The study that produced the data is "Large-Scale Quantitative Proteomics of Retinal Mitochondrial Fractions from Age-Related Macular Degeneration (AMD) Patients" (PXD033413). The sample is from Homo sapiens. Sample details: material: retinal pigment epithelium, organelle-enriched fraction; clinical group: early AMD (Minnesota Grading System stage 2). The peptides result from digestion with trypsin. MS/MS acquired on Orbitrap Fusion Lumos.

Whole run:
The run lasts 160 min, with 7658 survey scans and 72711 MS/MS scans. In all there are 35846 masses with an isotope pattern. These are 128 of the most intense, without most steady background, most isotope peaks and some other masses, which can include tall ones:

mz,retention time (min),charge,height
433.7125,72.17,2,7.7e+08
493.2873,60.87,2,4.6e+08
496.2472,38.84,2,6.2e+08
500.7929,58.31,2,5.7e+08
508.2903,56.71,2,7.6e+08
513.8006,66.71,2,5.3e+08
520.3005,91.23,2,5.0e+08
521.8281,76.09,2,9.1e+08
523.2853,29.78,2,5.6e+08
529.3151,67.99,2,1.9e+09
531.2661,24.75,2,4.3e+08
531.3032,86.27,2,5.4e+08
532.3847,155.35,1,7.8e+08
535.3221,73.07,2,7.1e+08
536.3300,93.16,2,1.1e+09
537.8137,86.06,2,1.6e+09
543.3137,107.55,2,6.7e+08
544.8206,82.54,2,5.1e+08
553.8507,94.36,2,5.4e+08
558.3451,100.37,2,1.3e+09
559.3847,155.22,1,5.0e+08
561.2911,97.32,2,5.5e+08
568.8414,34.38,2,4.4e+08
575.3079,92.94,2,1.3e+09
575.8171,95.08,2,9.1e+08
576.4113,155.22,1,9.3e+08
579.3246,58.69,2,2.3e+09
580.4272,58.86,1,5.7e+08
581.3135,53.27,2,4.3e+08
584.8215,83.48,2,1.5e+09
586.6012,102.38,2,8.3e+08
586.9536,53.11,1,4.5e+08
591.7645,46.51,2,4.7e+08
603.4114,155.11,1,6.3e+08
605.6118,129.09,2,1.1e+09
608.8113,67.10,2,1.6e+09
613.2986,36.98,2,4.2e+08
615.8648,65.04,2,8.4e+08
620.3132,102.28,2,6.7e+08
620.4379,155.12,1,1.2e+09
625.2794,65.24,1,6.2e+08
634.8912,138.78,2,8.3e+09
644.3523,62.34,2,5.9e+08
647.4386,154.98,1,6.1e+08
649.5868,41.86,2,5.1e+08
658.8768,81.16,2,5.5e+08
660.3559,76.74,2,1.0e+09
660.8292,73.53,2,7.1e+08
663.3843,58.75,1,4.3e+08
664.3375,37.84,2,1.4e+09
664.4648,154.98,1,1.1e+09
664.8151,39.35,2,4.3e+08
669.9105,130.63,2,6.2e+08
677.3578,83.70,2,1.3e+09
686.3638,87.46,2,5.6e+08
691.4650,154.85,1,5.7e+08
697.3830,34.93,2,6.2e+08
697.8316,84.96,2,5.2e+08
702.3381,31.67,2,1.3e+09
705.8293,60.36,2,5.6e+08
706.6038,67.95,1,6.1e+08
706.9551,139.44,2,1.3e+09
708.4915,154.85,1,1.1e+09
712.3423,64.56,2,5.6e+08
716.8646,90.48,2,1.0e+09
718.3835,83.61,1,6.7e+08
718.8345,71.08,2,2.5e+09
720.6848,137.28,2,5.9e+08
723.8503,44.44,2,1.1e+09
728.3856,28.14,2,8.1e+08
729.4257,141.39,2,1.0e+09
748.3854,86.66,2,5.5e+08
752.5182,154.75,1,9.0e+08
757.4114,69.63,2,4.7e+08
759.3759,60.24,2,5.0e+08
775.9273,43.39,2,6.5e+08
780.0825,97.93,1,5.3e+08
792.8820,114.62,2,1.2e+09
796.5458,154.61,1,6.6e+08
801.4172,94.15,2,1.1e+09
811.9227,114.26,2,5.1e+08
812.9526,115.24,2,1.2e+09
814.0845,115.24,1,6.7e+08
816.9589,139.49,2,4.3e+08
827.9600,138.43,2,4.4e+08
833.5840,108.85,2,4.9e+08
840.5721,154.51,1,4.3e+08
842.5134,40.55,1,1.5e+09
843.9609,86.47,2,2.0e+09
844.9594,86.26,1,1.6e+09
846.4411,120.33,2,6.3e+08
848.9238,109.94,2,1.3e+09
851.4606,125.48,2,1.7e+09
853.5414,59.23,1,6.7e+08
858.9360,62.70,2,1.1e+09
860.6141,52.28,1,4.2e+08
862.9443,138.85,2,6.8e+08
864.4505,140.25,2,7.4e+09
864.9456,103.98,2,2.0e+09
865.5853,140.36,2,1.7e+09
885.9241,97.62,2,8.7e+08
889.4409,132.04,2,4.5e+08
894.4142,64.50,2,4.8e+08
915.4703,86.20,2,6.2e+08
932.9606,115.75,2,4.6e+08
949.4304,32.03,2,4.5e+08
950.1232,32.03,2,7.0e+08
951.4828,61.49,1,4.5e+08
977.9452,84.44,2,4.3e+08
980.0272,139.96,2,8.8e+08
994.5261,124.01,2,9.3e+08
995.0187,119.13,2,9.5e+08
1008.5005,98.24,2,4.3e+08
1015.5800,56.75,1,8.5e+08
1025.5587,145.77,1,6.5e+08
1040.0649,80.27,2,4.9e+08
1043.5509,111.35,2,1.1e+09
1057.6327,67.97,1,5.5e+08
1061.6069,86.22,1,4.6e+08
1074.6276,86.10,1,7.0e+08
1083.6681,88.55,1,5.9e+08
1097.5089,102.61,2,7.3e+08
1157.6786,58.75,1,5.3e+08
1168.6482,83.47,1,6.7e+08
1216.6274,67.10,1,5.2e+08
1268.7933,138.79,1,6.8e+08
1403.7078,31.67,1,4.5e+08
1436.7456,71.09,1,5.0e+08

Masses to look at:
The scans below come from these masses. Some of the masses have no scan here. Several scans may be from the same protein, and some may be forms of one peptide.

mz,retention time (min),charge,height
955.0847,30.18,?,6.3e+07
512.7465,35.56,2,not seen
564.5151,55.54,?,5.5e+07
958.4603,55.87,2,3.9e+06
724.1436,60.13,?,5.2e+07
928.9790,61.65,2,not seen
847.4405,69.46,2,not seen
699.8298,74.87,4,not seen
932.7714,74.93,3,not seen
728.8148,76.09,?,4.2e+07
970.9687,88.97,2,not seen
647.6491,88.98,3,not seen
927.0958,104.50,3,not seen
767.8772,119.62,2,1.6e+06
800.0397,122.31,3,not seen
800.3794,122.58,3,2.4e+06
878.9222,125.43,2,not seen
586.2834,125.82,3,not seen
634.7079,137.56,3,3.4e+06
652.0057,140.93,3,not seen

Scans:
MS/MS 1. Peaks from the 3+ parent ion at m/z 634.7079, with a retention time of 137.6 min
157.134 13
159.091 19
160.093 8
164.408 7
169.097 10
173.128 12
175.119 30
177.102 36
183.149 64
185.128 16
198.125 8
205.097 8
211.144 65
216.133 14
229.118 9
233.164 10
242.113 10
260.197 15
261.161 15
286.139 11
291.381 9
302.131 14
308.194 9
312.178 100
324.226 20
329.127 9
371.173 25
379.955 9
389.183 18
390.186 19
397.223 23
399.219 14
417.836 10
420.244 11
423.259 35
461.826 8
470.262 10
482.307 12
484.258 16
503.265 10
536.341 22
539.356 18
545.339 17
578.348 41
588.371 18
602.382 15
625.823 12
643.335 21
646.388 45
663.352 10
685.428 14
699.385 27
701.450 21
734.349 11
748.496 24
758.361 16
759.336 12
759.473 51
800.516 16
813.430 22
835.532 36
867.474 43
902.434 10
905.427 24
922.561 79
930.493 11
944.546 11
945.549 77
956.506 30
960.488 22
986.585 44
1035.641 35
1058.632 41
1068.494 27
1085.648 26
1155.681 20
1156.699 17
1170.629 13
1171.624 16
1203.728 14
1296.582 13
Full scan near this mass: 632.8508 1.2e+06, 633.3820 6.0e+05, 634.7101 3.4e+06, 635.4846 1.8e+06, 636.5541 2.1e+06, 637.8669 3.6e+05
Annotation:
198.125 b2-H2O
216.133 b2
260.197 y2
324.226 int. PIL
329.127 int. C(+57.02)PA
371.173 int. LC(+57.02)P
423.259 y3
484.258 int. PILC(+57.02)
536.341 y4
539.356 b5
545.339 y10-NH3++
699.385 b6
748.496 y6
835.532 y7
867.474 b8
922.561 y8
1035.641 y9
1203.728 y11
Rank 1: SKPILC(+57.02)PALSSLVIYLK (99%)

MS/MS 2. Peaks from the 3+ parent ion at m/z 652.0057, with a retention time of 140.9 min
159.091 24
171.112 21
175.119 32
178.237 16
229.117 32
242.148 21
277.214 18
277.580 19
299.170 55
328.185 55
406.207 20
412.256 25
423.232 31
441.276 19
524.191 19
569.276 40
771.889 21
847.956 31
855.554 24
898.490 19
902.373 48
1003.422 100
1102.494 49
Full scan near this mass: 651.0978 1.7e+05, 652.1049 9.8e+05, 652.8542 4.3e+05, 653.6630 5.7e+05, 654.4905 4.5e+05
Annotation:
171.112 b2
175.119 y1
229.117 int. DL
242.148 int. LQ
299.170 b3
328.185 int. LVD
412.256 b4
569.276 y4
771.889 y13++
902.373 y7
1003.422 y8
1102.494 y9
Rank 1: GLQLLVDLVTSMDHQER (99%)

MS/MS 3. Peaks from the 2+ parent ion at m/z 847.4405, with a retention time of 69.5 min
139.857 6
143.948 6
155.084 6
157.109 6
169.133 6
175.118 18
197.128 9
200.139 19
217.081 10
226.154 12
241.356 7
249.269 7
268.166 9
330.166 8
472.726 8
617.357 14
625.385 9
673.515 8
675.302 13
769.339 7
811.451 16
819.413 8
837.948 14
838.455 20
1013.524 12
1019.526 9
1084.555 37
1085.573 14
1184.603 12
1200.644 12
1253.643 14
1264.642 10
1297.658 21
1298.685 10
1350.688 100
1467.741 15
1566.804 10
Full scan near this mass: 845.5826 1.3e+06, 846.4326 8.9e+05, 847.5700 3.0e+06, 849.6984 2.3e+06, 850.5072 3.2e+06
Annotation:
175.118 y1
330.166 int. VET
617.357 y5
819.413 y7
1019.526 y9
1253.643 y11
1350.688 y12
Rank 1: GSAKPSFSISDVETIR (90%)

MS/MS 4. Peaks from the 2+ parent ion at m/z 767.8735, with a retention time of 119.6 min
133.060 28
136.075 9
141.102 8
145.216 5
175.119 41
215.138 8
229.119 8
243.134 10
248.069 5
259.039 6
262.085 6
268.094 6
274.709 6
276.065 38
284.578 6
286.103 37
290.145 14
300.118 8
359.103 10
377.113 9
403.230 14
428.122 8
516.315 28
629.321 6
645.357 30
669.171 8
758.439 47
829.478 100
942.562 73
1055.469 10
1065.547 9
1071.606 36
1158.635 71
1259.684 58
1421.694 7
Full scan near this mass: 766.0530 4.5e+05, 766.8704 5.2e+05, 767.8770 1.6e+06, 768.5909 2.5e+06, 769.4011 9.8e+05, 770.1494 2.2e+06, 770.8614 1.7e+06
Annotation:
175.119 y1
215.138 int. EL-CO
229.119 int. ID
243.134 int. EL
248.069 a2
262.085 int. C(+57.02)T
276.065 b2
290.145 y2
359.103 b3-H2O
377.113 b3
403.230 y3
516.315 y4
645.357 y5
758.439 y6
829.478 y7
942.562 y8
1071.606 y9
1158.635 y10
1259.684 y11
Rank 1: DC(+57.02)TSELALELIDR (99%)

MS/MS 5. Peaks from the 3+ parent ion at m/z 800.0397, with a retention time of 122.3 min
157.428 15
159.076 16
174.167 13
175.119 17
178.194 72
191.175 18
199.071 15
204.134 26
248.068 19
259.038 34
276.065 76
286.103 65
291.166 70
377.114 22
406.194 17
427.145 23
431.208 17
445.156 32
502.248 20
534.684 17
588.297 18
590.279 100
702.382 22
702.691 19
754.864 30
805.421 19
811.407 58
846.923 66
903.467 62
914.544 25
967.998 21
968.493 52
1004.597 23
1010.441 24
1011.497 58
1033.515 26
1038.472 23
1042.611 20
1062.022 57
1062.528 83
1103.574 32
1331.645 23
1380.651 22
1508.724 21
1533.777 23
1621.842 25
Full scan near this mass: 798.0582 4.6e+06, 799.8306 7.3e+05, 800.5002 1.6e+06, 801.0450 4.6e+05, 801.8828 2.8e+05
Against scan 4, this peptide measures about 863.36 Da heavier. Shared peaks include that scan's b2 and b3. Moved by the same mass: that scan's y1 to 1038.472 (y9 here), y5 to 1508.724 (y13 here).
Annotation:
204.134 y2
248.068 a2
276.065 b2
291.166 y3
377.114 b3
406.194 y4
590.279 y6
754.864 y13++
811.407 y14++
846.923 y15++
903.467 y16++
967.998 y17++
1011.497 y18++
1038.472 y9
1062.022 y19++
1062.528 y19++ iso1
1508.724 y13
Rank 1: DC(+57.02)TSELALELIDRYEPSDSGK (99%)

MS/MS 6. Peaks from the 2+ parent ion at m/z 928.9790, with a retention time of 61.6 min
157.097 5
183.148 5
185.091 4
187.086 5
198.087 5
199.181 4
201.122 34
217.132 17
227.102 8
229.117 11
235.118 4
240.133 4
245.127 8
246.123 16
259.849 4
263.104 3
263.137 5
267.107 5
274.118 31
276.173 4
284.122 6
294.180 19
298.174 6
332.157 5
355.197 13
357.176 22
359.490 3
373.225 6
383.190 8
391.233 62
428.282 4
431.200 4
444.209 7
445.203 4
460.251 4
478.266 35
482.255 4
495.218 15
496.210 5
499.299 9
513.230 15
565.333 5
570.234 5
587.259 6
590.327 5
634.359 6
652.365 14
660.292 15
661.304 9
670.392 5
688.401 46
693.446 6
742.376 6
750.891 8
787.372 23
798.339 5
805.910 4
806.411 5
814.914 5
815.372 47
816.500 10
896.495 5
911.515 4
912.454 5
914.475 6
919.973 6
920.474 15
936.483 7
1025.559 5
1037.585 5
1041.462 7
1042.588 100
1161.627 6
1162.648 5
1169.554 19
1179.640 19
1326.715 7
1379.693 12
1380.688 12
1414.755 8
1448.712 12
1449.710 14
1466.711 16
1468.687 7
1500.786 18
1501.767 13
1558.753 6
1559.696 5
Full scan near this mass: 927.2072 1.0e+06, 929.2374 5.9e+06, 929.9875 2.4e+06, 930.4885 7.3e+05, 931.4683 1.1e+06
Annotation:
157.097 int. SP-CO
185.091 int. SP
201.122 a2
217.132 int. PF-CO
227.102 int. PE
229.117 b2
235.118 int. HP
245.127 int. PF
294.180 y2
298.174 int. PIS
332.157 int. SPF
355.197 int. PEK
357.176 b3
391.233 y3
444.209 b4
460.251 y4-H2O
478.266 y4
513.230 b5-H2O
565.333 int. PEKPI
590.327 y10++
652.365 int. PEKPIS
660.292 b6-H2O
670.392 y6-H2O
688.401 y6
742.376 y13-NH3++
750.891 y13++
787.372 a7
798.339 b7-NH3
805.910 y14-H2O++
806.411 y14-NH3++
814.914 y14++
815.372 b7
816.500 y7
919.973 parent-H2O++
920.474 parent-NH3++
1025.559 y9-NH3
1041.462 b9
1042.588 y9
1161.627 y10-H2O
1169.554 b10
1179.640 y10
1326.715 y11
1379.693 b12
1380.688 b12 iso1
1448.712 b13-H2O
1449.710 b13-NH3
1466.711 b13
1500.786 y13
Rank 1: DIQSSFHPEKPISPFK (99%)

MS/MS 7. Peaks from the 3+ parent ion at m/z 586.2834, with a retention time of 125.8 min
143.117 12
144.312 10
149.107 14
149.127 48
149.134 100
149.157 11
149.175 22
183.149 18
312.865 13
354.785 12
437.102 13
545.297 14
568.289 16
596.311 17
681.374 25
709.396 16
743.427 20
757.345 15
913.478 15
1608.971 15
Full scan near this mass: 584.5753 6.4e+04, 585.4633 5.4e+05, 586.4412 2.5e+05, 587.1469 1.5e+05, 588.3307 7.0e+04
Annotation:
568.289 b5
757.345 y6
Rank 1: HVLSMDGFLSYLC(+57.02)SK (60%); alternatively another sequence or form (40%)

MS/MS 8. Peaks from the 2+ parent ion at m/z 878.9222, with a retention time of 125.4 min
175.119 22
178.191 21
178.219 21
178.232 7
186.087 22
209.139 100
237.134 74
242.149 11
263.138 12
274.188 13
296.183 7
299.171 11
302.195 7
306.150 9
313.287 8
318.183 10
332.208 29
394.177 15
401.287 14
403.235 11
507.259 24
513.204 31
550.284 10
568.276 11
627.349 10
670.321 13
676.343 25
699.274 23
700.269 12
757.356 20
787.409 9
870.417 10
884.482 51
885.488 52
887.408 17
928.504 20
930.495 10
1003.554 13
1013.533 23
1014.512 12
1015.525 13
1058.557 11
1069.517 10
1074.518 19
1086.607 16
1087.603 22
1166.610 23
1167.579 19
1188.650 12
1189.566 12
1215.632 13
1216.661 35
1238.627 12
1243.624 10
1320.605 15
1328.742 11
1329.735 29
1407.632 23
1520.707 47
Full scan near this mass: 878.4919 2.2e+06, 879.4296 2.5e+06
Annotation:
209.139 a2
237.134 b2
318.183 int. GFL
332.208 b3-H2O
394.177 y3
507.259 y4
550.284 b5-H2O
670.321 y5
757.356 y6
870.417 parent-NH3++
887.408 b8
1069.517 b10-H2O
1074.518 y9
1189.566 y10
1320.605 y11
1407.632 y12
1520.707 y13
Rank 1: HVLSMDGFLSYLC(+57.02)SK (99%)

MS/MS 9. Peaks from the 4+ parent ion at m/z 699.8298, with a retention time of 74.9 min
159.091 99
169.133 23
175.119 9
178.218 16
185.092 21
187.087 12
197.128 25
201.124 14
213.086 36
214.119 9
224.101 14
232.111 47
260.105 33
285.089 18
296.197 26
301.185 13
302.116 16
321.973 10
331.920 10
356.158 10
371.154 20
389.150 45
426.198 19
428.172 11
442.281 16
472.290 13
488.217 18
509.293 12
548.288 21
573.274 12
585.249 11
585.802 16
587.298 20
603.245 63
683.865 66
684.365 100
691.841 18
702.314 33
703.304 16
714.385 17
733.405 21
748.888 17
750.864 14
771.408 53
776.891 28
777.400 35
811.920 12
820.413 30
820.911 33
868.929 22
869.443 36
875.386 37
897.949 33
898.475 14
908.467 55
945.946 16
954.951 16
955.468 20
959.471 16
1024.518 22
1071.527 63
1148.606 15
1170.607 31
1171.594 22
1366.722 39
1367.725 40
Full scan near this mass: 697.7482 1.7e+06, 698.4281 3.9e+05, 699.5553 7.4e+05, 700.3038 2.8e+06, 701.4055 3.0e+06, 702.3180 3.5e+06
Annotation:
159.091 imm. W
169.133 int. PV-CO
175.119 y1
185.092 int. PS
197.128 int. PV
232.111 a2
260.105 b2
296.197 int. PVV
371.154 int. PSGE
389.150 b3
488.217 b4
585.802 y10++
603.245 b5
683.865 y12++
684.365 y12++ iso1
702.314 b6
714.385 y6
771.408 y7
776.891 y14++
777.400 y14++ iso1
820.413 y15++
820.911 y15++ iso1
868.929 y16++
908.467 y8
945.946 y18-H2O++
954.951 y18++
1071.527 y9
1170.607 y10
1366.722 y12
1367.725 y12 iso1
Rank 1: C(+57.02)VEVDVWDGPSGEPVVYHGHTLTSR (99%)

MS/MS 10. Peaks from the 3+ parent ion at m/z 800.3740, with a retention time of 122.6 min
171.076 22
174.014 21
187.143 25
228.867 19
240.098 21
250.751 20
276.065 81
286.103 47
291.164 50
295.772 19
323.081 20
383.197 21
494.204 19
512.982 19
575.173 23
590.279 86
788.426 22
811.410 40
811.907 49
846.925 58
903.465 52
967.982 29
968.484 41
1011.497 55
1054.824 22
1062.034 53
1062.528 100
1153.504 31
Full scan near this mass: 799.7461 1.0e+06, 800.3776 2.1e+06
Annotation:
276.065 b2
291.164 y3
575.173 b5-H2O
590.279 y6
811.410 y14++
811.907 y14++ iso1
846.925 y15++
903.465 y16++
967.982 y17++
968.484 y17++ iso1
1011.497 y18++
1062.034 y19++
1062.528 y19++ iso1
1153.504 y10
Rank 1: DC(+57.02)TSELALELIDRYEPSDSGK with an M+1 precursor (90%)

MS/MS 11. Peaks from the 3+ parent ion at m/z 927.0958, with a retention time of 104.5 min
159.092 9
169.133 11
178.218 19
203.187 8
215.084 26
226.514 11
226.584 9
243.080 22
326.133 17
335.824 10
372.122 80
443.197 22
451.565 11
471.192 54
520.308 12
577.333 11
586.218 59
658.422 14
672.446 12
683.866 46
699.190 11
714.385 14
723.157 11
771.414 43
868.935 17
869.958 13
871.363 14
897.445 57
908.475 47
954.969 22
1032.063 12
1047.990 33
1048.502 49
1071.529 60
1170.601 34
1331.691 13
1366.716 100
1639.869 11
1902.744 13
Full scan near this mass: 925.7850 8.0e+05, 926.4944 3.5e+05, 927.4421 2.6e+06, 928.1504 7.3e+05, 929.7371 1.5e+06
Against scan 9, this peptide measures about 17.02 Da lighter. The peaks in common include scan 9's y7, y8, y9, y10, y12, y12++, y16++ and y18++. Moved by the same mass: scan 9's b2 to 243.080, b3 to 372.122, b4 to 471.192, b5 to 586.218.
Annotation:
159.092 imm. W
215.084 a2
243.080 b2
372.122 b3
443.197 a4
471.192 b4
577.333 y5
586.218 b5
683.866 y12++
714.385 y6
771.414 y7
868.935 y16++
871.363 b7
897.445 y17++
908.475 y8
954.969 y18++
1047.990 y19++
1071.529 y9
1170.601 y10
1366.716 y12
Rank 1: C(+39.99)VEVDVWDGPSGEPVVYHGHTLTSR (75%); alternatively another sequence or form (25%)

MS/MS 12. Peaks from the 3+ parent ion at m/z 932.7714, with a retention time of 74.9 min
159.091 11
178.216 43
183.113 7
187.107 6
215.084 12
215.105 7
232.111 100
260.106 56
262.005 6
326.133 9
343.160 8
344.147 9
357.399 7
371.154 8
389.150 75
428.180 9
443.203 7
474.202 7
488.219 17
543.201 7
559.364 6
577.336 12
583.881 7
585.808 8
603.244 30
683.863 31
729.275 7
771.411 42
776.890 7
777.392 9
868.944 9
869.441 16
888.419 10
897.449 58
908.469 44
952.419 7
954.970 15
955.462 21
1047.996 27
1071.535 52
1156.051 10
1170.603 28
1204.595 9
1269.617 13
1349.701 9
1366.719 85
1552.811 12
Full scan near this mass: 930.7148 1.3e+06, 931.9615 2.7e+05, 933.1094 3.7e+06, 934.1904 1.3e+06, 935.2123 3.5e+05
Same neutral mass as scan 9, at another charge and at about the same time. Shared peaks include scan 9's y9, y10, y10++, y12, y12++, y14++, y16++ and y18++.
Annotation:
159.091 imm. W
187.107 int. VD-CO
215.105 int. VD
232.111 a2
260.106 b2
326.133 int. EVD-H2O
344.147 int. EVD
371.154 int. PSGE
389.150 b3
488.219 b4
577.336 y5
585.808 y10++
603.244 b5
683.863 y12++
771.411 y7
776.890 y14++
777.392 y14++ iso1
868.944 y16++
869.441 y16++ iso1
897.449 y17++
908.469 y8
954.970 y18++
1047.996 y19++
1071.535 y9
1170.603 y10
1204.595 y22++
1349.701 y12-NH3
1366.719 y12
1552.811 y14
Rank 1: C(+57.02)VEVDVWDGPSGEPVVYHGHTLTSR (99%)

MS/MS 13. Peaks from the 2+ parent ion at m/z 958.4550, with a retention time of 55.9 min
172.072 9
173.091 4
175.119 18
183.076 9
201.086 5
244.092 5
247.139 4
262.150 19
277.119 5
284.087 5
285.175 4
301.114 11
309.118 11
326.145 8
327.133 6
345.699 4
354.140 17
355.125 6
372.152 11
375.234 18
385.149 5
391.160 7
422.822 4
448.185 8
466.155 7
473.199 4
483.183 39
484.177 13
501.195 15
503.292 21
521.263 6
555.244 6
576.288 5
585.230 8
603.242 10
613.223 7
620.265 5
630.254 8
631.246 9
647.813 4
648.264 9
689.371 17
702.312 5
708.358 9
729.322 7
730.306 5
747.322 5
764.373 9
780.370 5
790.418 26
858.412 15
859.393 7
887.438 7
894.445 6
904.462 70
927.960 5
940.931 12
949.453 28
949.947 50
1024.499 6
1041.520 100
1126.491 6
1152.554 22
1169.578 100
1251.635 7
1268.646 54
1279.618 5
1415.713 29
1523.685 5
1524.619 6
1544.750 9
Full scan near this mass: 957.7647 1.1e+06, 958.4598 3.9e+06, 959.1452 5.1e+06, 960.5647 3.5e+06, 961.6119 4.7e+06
Annotation:
172.072 int. GN
173.091 a2
175.119 y1
183.076 b2-H2O
201.086 b2
244.092 int. NE
262.150 y2
277.119 int. EF
301.114 int. GNE
354.140 b4-H2O
355.125 b4-NH3
372.152 b4
375.234 y3
391.160 int. NEF
473.199 a5
483.183 b5-H2O
501.195 b5
503.292 y4
521.263 y8++
576.288 y9-H2O++
620.265 a6
630.254 b6-H2O
648.264 b6
689.371 y5
708.358 y11++
729.322 b7-H2O
730.306 b7-NH3
747.322 b7
764.373 y12-NH3++
790.418 y6
858.412 y14++
887.438 y7-NH3
904.462 y7
949.453 parent-H2O++
949.947 parent-NH3++
1024.499 y8-NH3
1041.520 y8
1126.491 b10
1152.554 y9-NH3
1169.578 y9
1268.646 y10
1415.713 y11
1544.750 y12
Rank 1: EAGNEFVQHNTWQLSR (99%)

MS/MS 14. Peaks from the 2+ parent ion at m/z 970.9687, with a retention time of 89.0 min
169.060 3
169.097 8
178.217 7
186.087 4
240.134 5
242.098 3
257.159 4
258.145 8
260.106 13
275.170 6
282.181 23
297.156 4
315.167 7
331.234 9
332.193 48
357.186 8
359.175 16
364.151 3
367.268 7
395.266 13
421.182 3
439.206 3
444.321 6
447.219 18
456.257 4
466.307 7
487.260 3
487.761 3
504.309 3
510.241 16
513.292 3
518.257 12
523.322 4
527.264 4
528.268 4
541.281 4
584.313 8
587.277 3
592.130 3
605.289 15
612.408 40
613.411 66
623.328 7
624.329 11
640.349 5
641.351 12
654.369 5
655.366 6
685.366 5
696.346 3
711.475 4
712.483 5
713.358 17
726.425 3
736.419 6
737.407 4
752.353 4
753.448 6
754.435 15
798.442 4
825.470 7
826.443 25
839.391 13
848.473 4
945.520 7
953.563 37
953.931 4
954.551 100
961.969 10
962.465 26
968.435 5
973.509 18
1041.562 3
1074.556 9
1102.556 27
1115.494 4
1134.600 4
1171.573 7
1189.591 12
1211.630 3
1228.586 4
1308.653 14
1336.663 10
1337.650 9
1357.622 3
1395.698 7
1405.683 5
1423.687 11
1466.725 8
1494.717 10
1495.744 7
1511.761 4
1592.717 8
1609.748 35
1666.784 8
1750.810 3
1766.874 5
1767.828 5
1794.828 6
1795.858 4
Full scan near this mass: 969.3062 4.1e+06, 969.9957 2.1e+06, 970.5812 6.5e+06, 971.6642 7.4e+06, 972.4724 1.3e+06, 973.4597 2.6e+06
Annotation:
257.159 y2-H2O
258.145 y2-NH3
275.170 y2
315.167 y3-NH3
332.193 y3
357.186 b3
364.151 int. FES
447.219 y4
456.257 b4
487.260 b8++
487.761 b8++ iso1
518.257 y5
584.313 b5
587.277 y6-H2O
605.289 y6
685.366 a6
713.358 b6
752.353 y7
798.442 a7
826.443 b7
839.391 y8
945.520 a8
961.969 parent-H2O++
962.465 parent-NH3++
968.435 y9
973.509 b8
1074.556 a9
1102.556 b9
1115.494 y10
1171.573 b10-H2O
1189.591 b10
1228.586 y11
1308.653 a11
1336.663 b11
1357.622 y12
1395.698 a12
1405.683 b12-H2O
1423.687 b12
1466.725 a13
1494.717 b13
1592.717 b14-NH3
1609.748 b14
1666.784 b15
1767.828 y16-NH3
1794.828 b16
Rank 1: RAEVQELFESFSADGQK (99%)

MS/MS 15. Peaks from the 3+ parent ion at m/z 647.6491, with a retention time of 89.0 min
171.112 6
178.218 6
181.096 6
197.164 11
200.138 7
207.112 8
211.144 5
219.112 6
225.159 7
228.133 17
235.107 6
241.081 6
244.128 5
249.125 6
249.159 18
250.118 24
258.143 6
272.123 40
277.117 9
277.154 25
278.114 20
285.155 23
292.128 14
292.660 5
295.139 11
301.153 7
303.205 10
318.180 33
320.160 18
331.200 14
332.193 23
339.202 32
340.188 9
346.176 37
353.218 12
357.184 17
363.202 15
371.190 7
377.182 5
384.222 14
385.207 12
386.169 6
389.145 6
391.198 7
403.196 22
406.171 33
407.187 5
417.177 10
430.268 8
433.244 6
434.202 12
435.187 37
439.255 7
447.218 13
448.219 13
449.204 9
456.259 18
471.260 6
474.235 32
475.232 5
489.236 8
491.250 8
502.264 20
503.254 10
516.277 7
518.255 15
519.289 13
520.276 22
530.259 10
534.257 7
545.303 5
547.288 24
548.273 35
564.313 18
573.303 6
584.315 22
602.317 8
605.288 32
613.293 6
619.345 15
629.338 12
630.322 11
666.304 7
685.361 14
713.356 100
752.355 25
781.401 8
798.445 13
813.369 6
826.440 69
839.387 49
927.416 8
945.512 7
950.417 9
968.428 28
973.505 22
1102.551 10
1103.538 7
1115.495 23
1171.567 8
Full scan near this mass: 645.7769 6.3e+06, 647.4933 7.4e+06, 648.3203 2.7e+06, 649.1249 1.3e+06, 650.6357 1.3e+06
The same neutral mass as scan 14, in a different charge state and at about the same time. The peaks in common include that scan's y3, y4, y5, y6, y7, y8, y9 and y10.
Annotation:
258.143 y2-NH3
292.660 b5++
332.193 y3
357.184 b3
371.190 int. QEL
447.218 y4
456.259 b4
518.255 y5
584.315 b5
605.288 y6
685.361 a6
713.356 b6
752.355 y7
798.445 a7
826.440 b7
839.387 y8
945.512 a8
950.417 y9-H2O
968.428 y9
973.505 b8
1102.551 b9
1115.495 y10
1171.567 b10-H2O
Rank 1: RAEVQELFESFSADGQK (99%)

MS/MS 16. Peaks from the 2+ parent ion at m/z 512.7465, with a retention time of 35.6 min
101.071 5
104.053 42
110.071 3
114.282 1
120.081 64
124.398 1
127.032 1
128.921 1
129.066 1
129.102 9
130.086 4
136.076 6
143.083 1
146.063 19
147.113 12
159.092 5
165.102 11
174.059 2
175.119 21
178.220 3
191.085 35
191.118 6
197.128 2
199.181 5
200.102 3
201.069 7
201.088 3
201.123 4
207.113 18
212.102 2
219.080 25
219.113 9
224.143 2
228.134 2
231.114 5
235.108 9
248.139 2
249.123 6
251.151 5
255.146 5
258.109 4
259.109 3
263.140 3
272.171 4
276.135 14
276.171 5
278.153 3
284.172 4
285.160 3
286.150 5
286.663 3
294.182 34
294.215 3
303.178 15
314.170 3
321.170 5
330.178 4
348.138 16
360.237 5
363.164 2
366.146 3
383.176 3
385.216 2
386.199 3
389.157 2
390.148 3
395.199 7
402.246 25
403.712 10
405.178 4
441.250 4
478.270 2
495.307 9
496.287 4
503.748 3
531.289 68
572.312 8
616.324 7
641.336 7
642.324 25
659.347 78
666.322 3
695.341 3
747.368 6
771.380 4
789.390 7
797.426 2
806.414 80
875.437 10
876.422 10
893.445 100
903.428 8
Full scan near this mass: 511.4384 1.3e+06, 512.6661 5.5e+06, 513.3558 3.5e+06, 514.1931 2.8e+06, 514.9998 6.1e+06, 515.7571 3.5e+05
Annotation:
101.071 imm. Q
104.053 imm. M
120.081 imm. F
175.119 y1
191.085 a2
201.069 b2-H2O
207.113 int. SF-CO
219.080 b2
228.134 int. VQ
235.108 int. SF
248.139 int. FQ-CO
258.109 int. QE
276.135 int. FQ
286.150 y2-NH3
303.178 y2
321.170 y5-H2O++
330.178 y5++
348.138 b3-H2O
363.164 int. SFQ
366.146 b3
385.216 y3-NH3
395.199 y6-NH3++
402.246 y3
403.712 y6++
405.178 int. FQE
503.748 parent-H2O++
531.289 y4
641.336 y5-H2O
642.324 y5-NH3
659.347 y5
789.390 y6-NH3
806.414 y6
875.437 y7-H2O
876.422 y7-NH3
893.445 y7
Rank 1: MSFQEVQR (99%)

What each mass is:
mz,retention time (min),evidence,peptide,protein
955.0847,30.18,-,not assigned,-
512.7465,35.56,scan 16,MSFQEVQR,PLCD4
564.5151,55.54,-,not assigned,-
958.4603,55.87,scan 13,EAGNEFVQHNTWQLSR,PLCD4
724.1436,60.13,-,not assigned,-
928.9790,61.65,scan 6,DIQSSFHPEKPISPFK,PLCD4
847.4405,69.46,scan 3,GSAKPSFSISDVETIR,PLCD4
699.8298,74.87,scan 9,C(+57.02)VEVDVWDGPSGEPVVYHGHTLTSR,PLCD4
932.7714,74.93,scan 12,C(+57.02)VEVDVWDGPSGEPVVYHGHTLTSR,PLCD4
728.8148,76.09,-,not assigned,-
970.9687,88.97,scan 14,RAEVQELFESFSADGQK,PLCD4
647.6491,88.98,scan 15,RAEVQELFESFSADGQK,PLCD4
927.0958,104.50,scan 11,C(+39.99)VEVDVWDGPSGEPVVYHGHTLTSR (uncertain),"PLCD4, if the peptide is right"
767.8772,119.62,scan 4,DC(+57.02)TSELALELIDR,PLCD4
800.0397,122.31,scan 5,DC(+57.02)TSELALELIDRYEPSDSGK,PLCD4
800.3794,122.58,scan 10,DC(+57.02)TSELALELIDRYEPSDSGK with an M+1 precursor,PLCD4
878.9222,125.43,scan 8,HVLSMDGFLSYLC(+57.02)SK,PLCD4
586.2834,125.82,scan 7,HVLSMDGFLSYLC(+57.02)SK (uncertain),"PLCD4, if the peptide is right"
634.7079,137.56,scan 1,SKPILC(+57.02)PALSSLVIYLK,PLCD4
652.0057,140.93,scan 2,GLQLLVDLVTSMDHQER,PLCD4

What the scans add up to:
- Scans 1, 2, 3, 4, 5, 6, 8, 9, 10, 12, 13, 14, 15 and 16: 11 peptides of 1-phosphatidylinositol 4,5-bisphosphate phosphodiesterase delta-4 (PLCD4, Q9BRC7). These scans cover residues 55-70, 118-134, 154-161, 205-221, 239-259, 262-276, 333-357, 485-501, 534-549 and 610-625 of its 762 residues. Scans 7 and 11 may belong here too.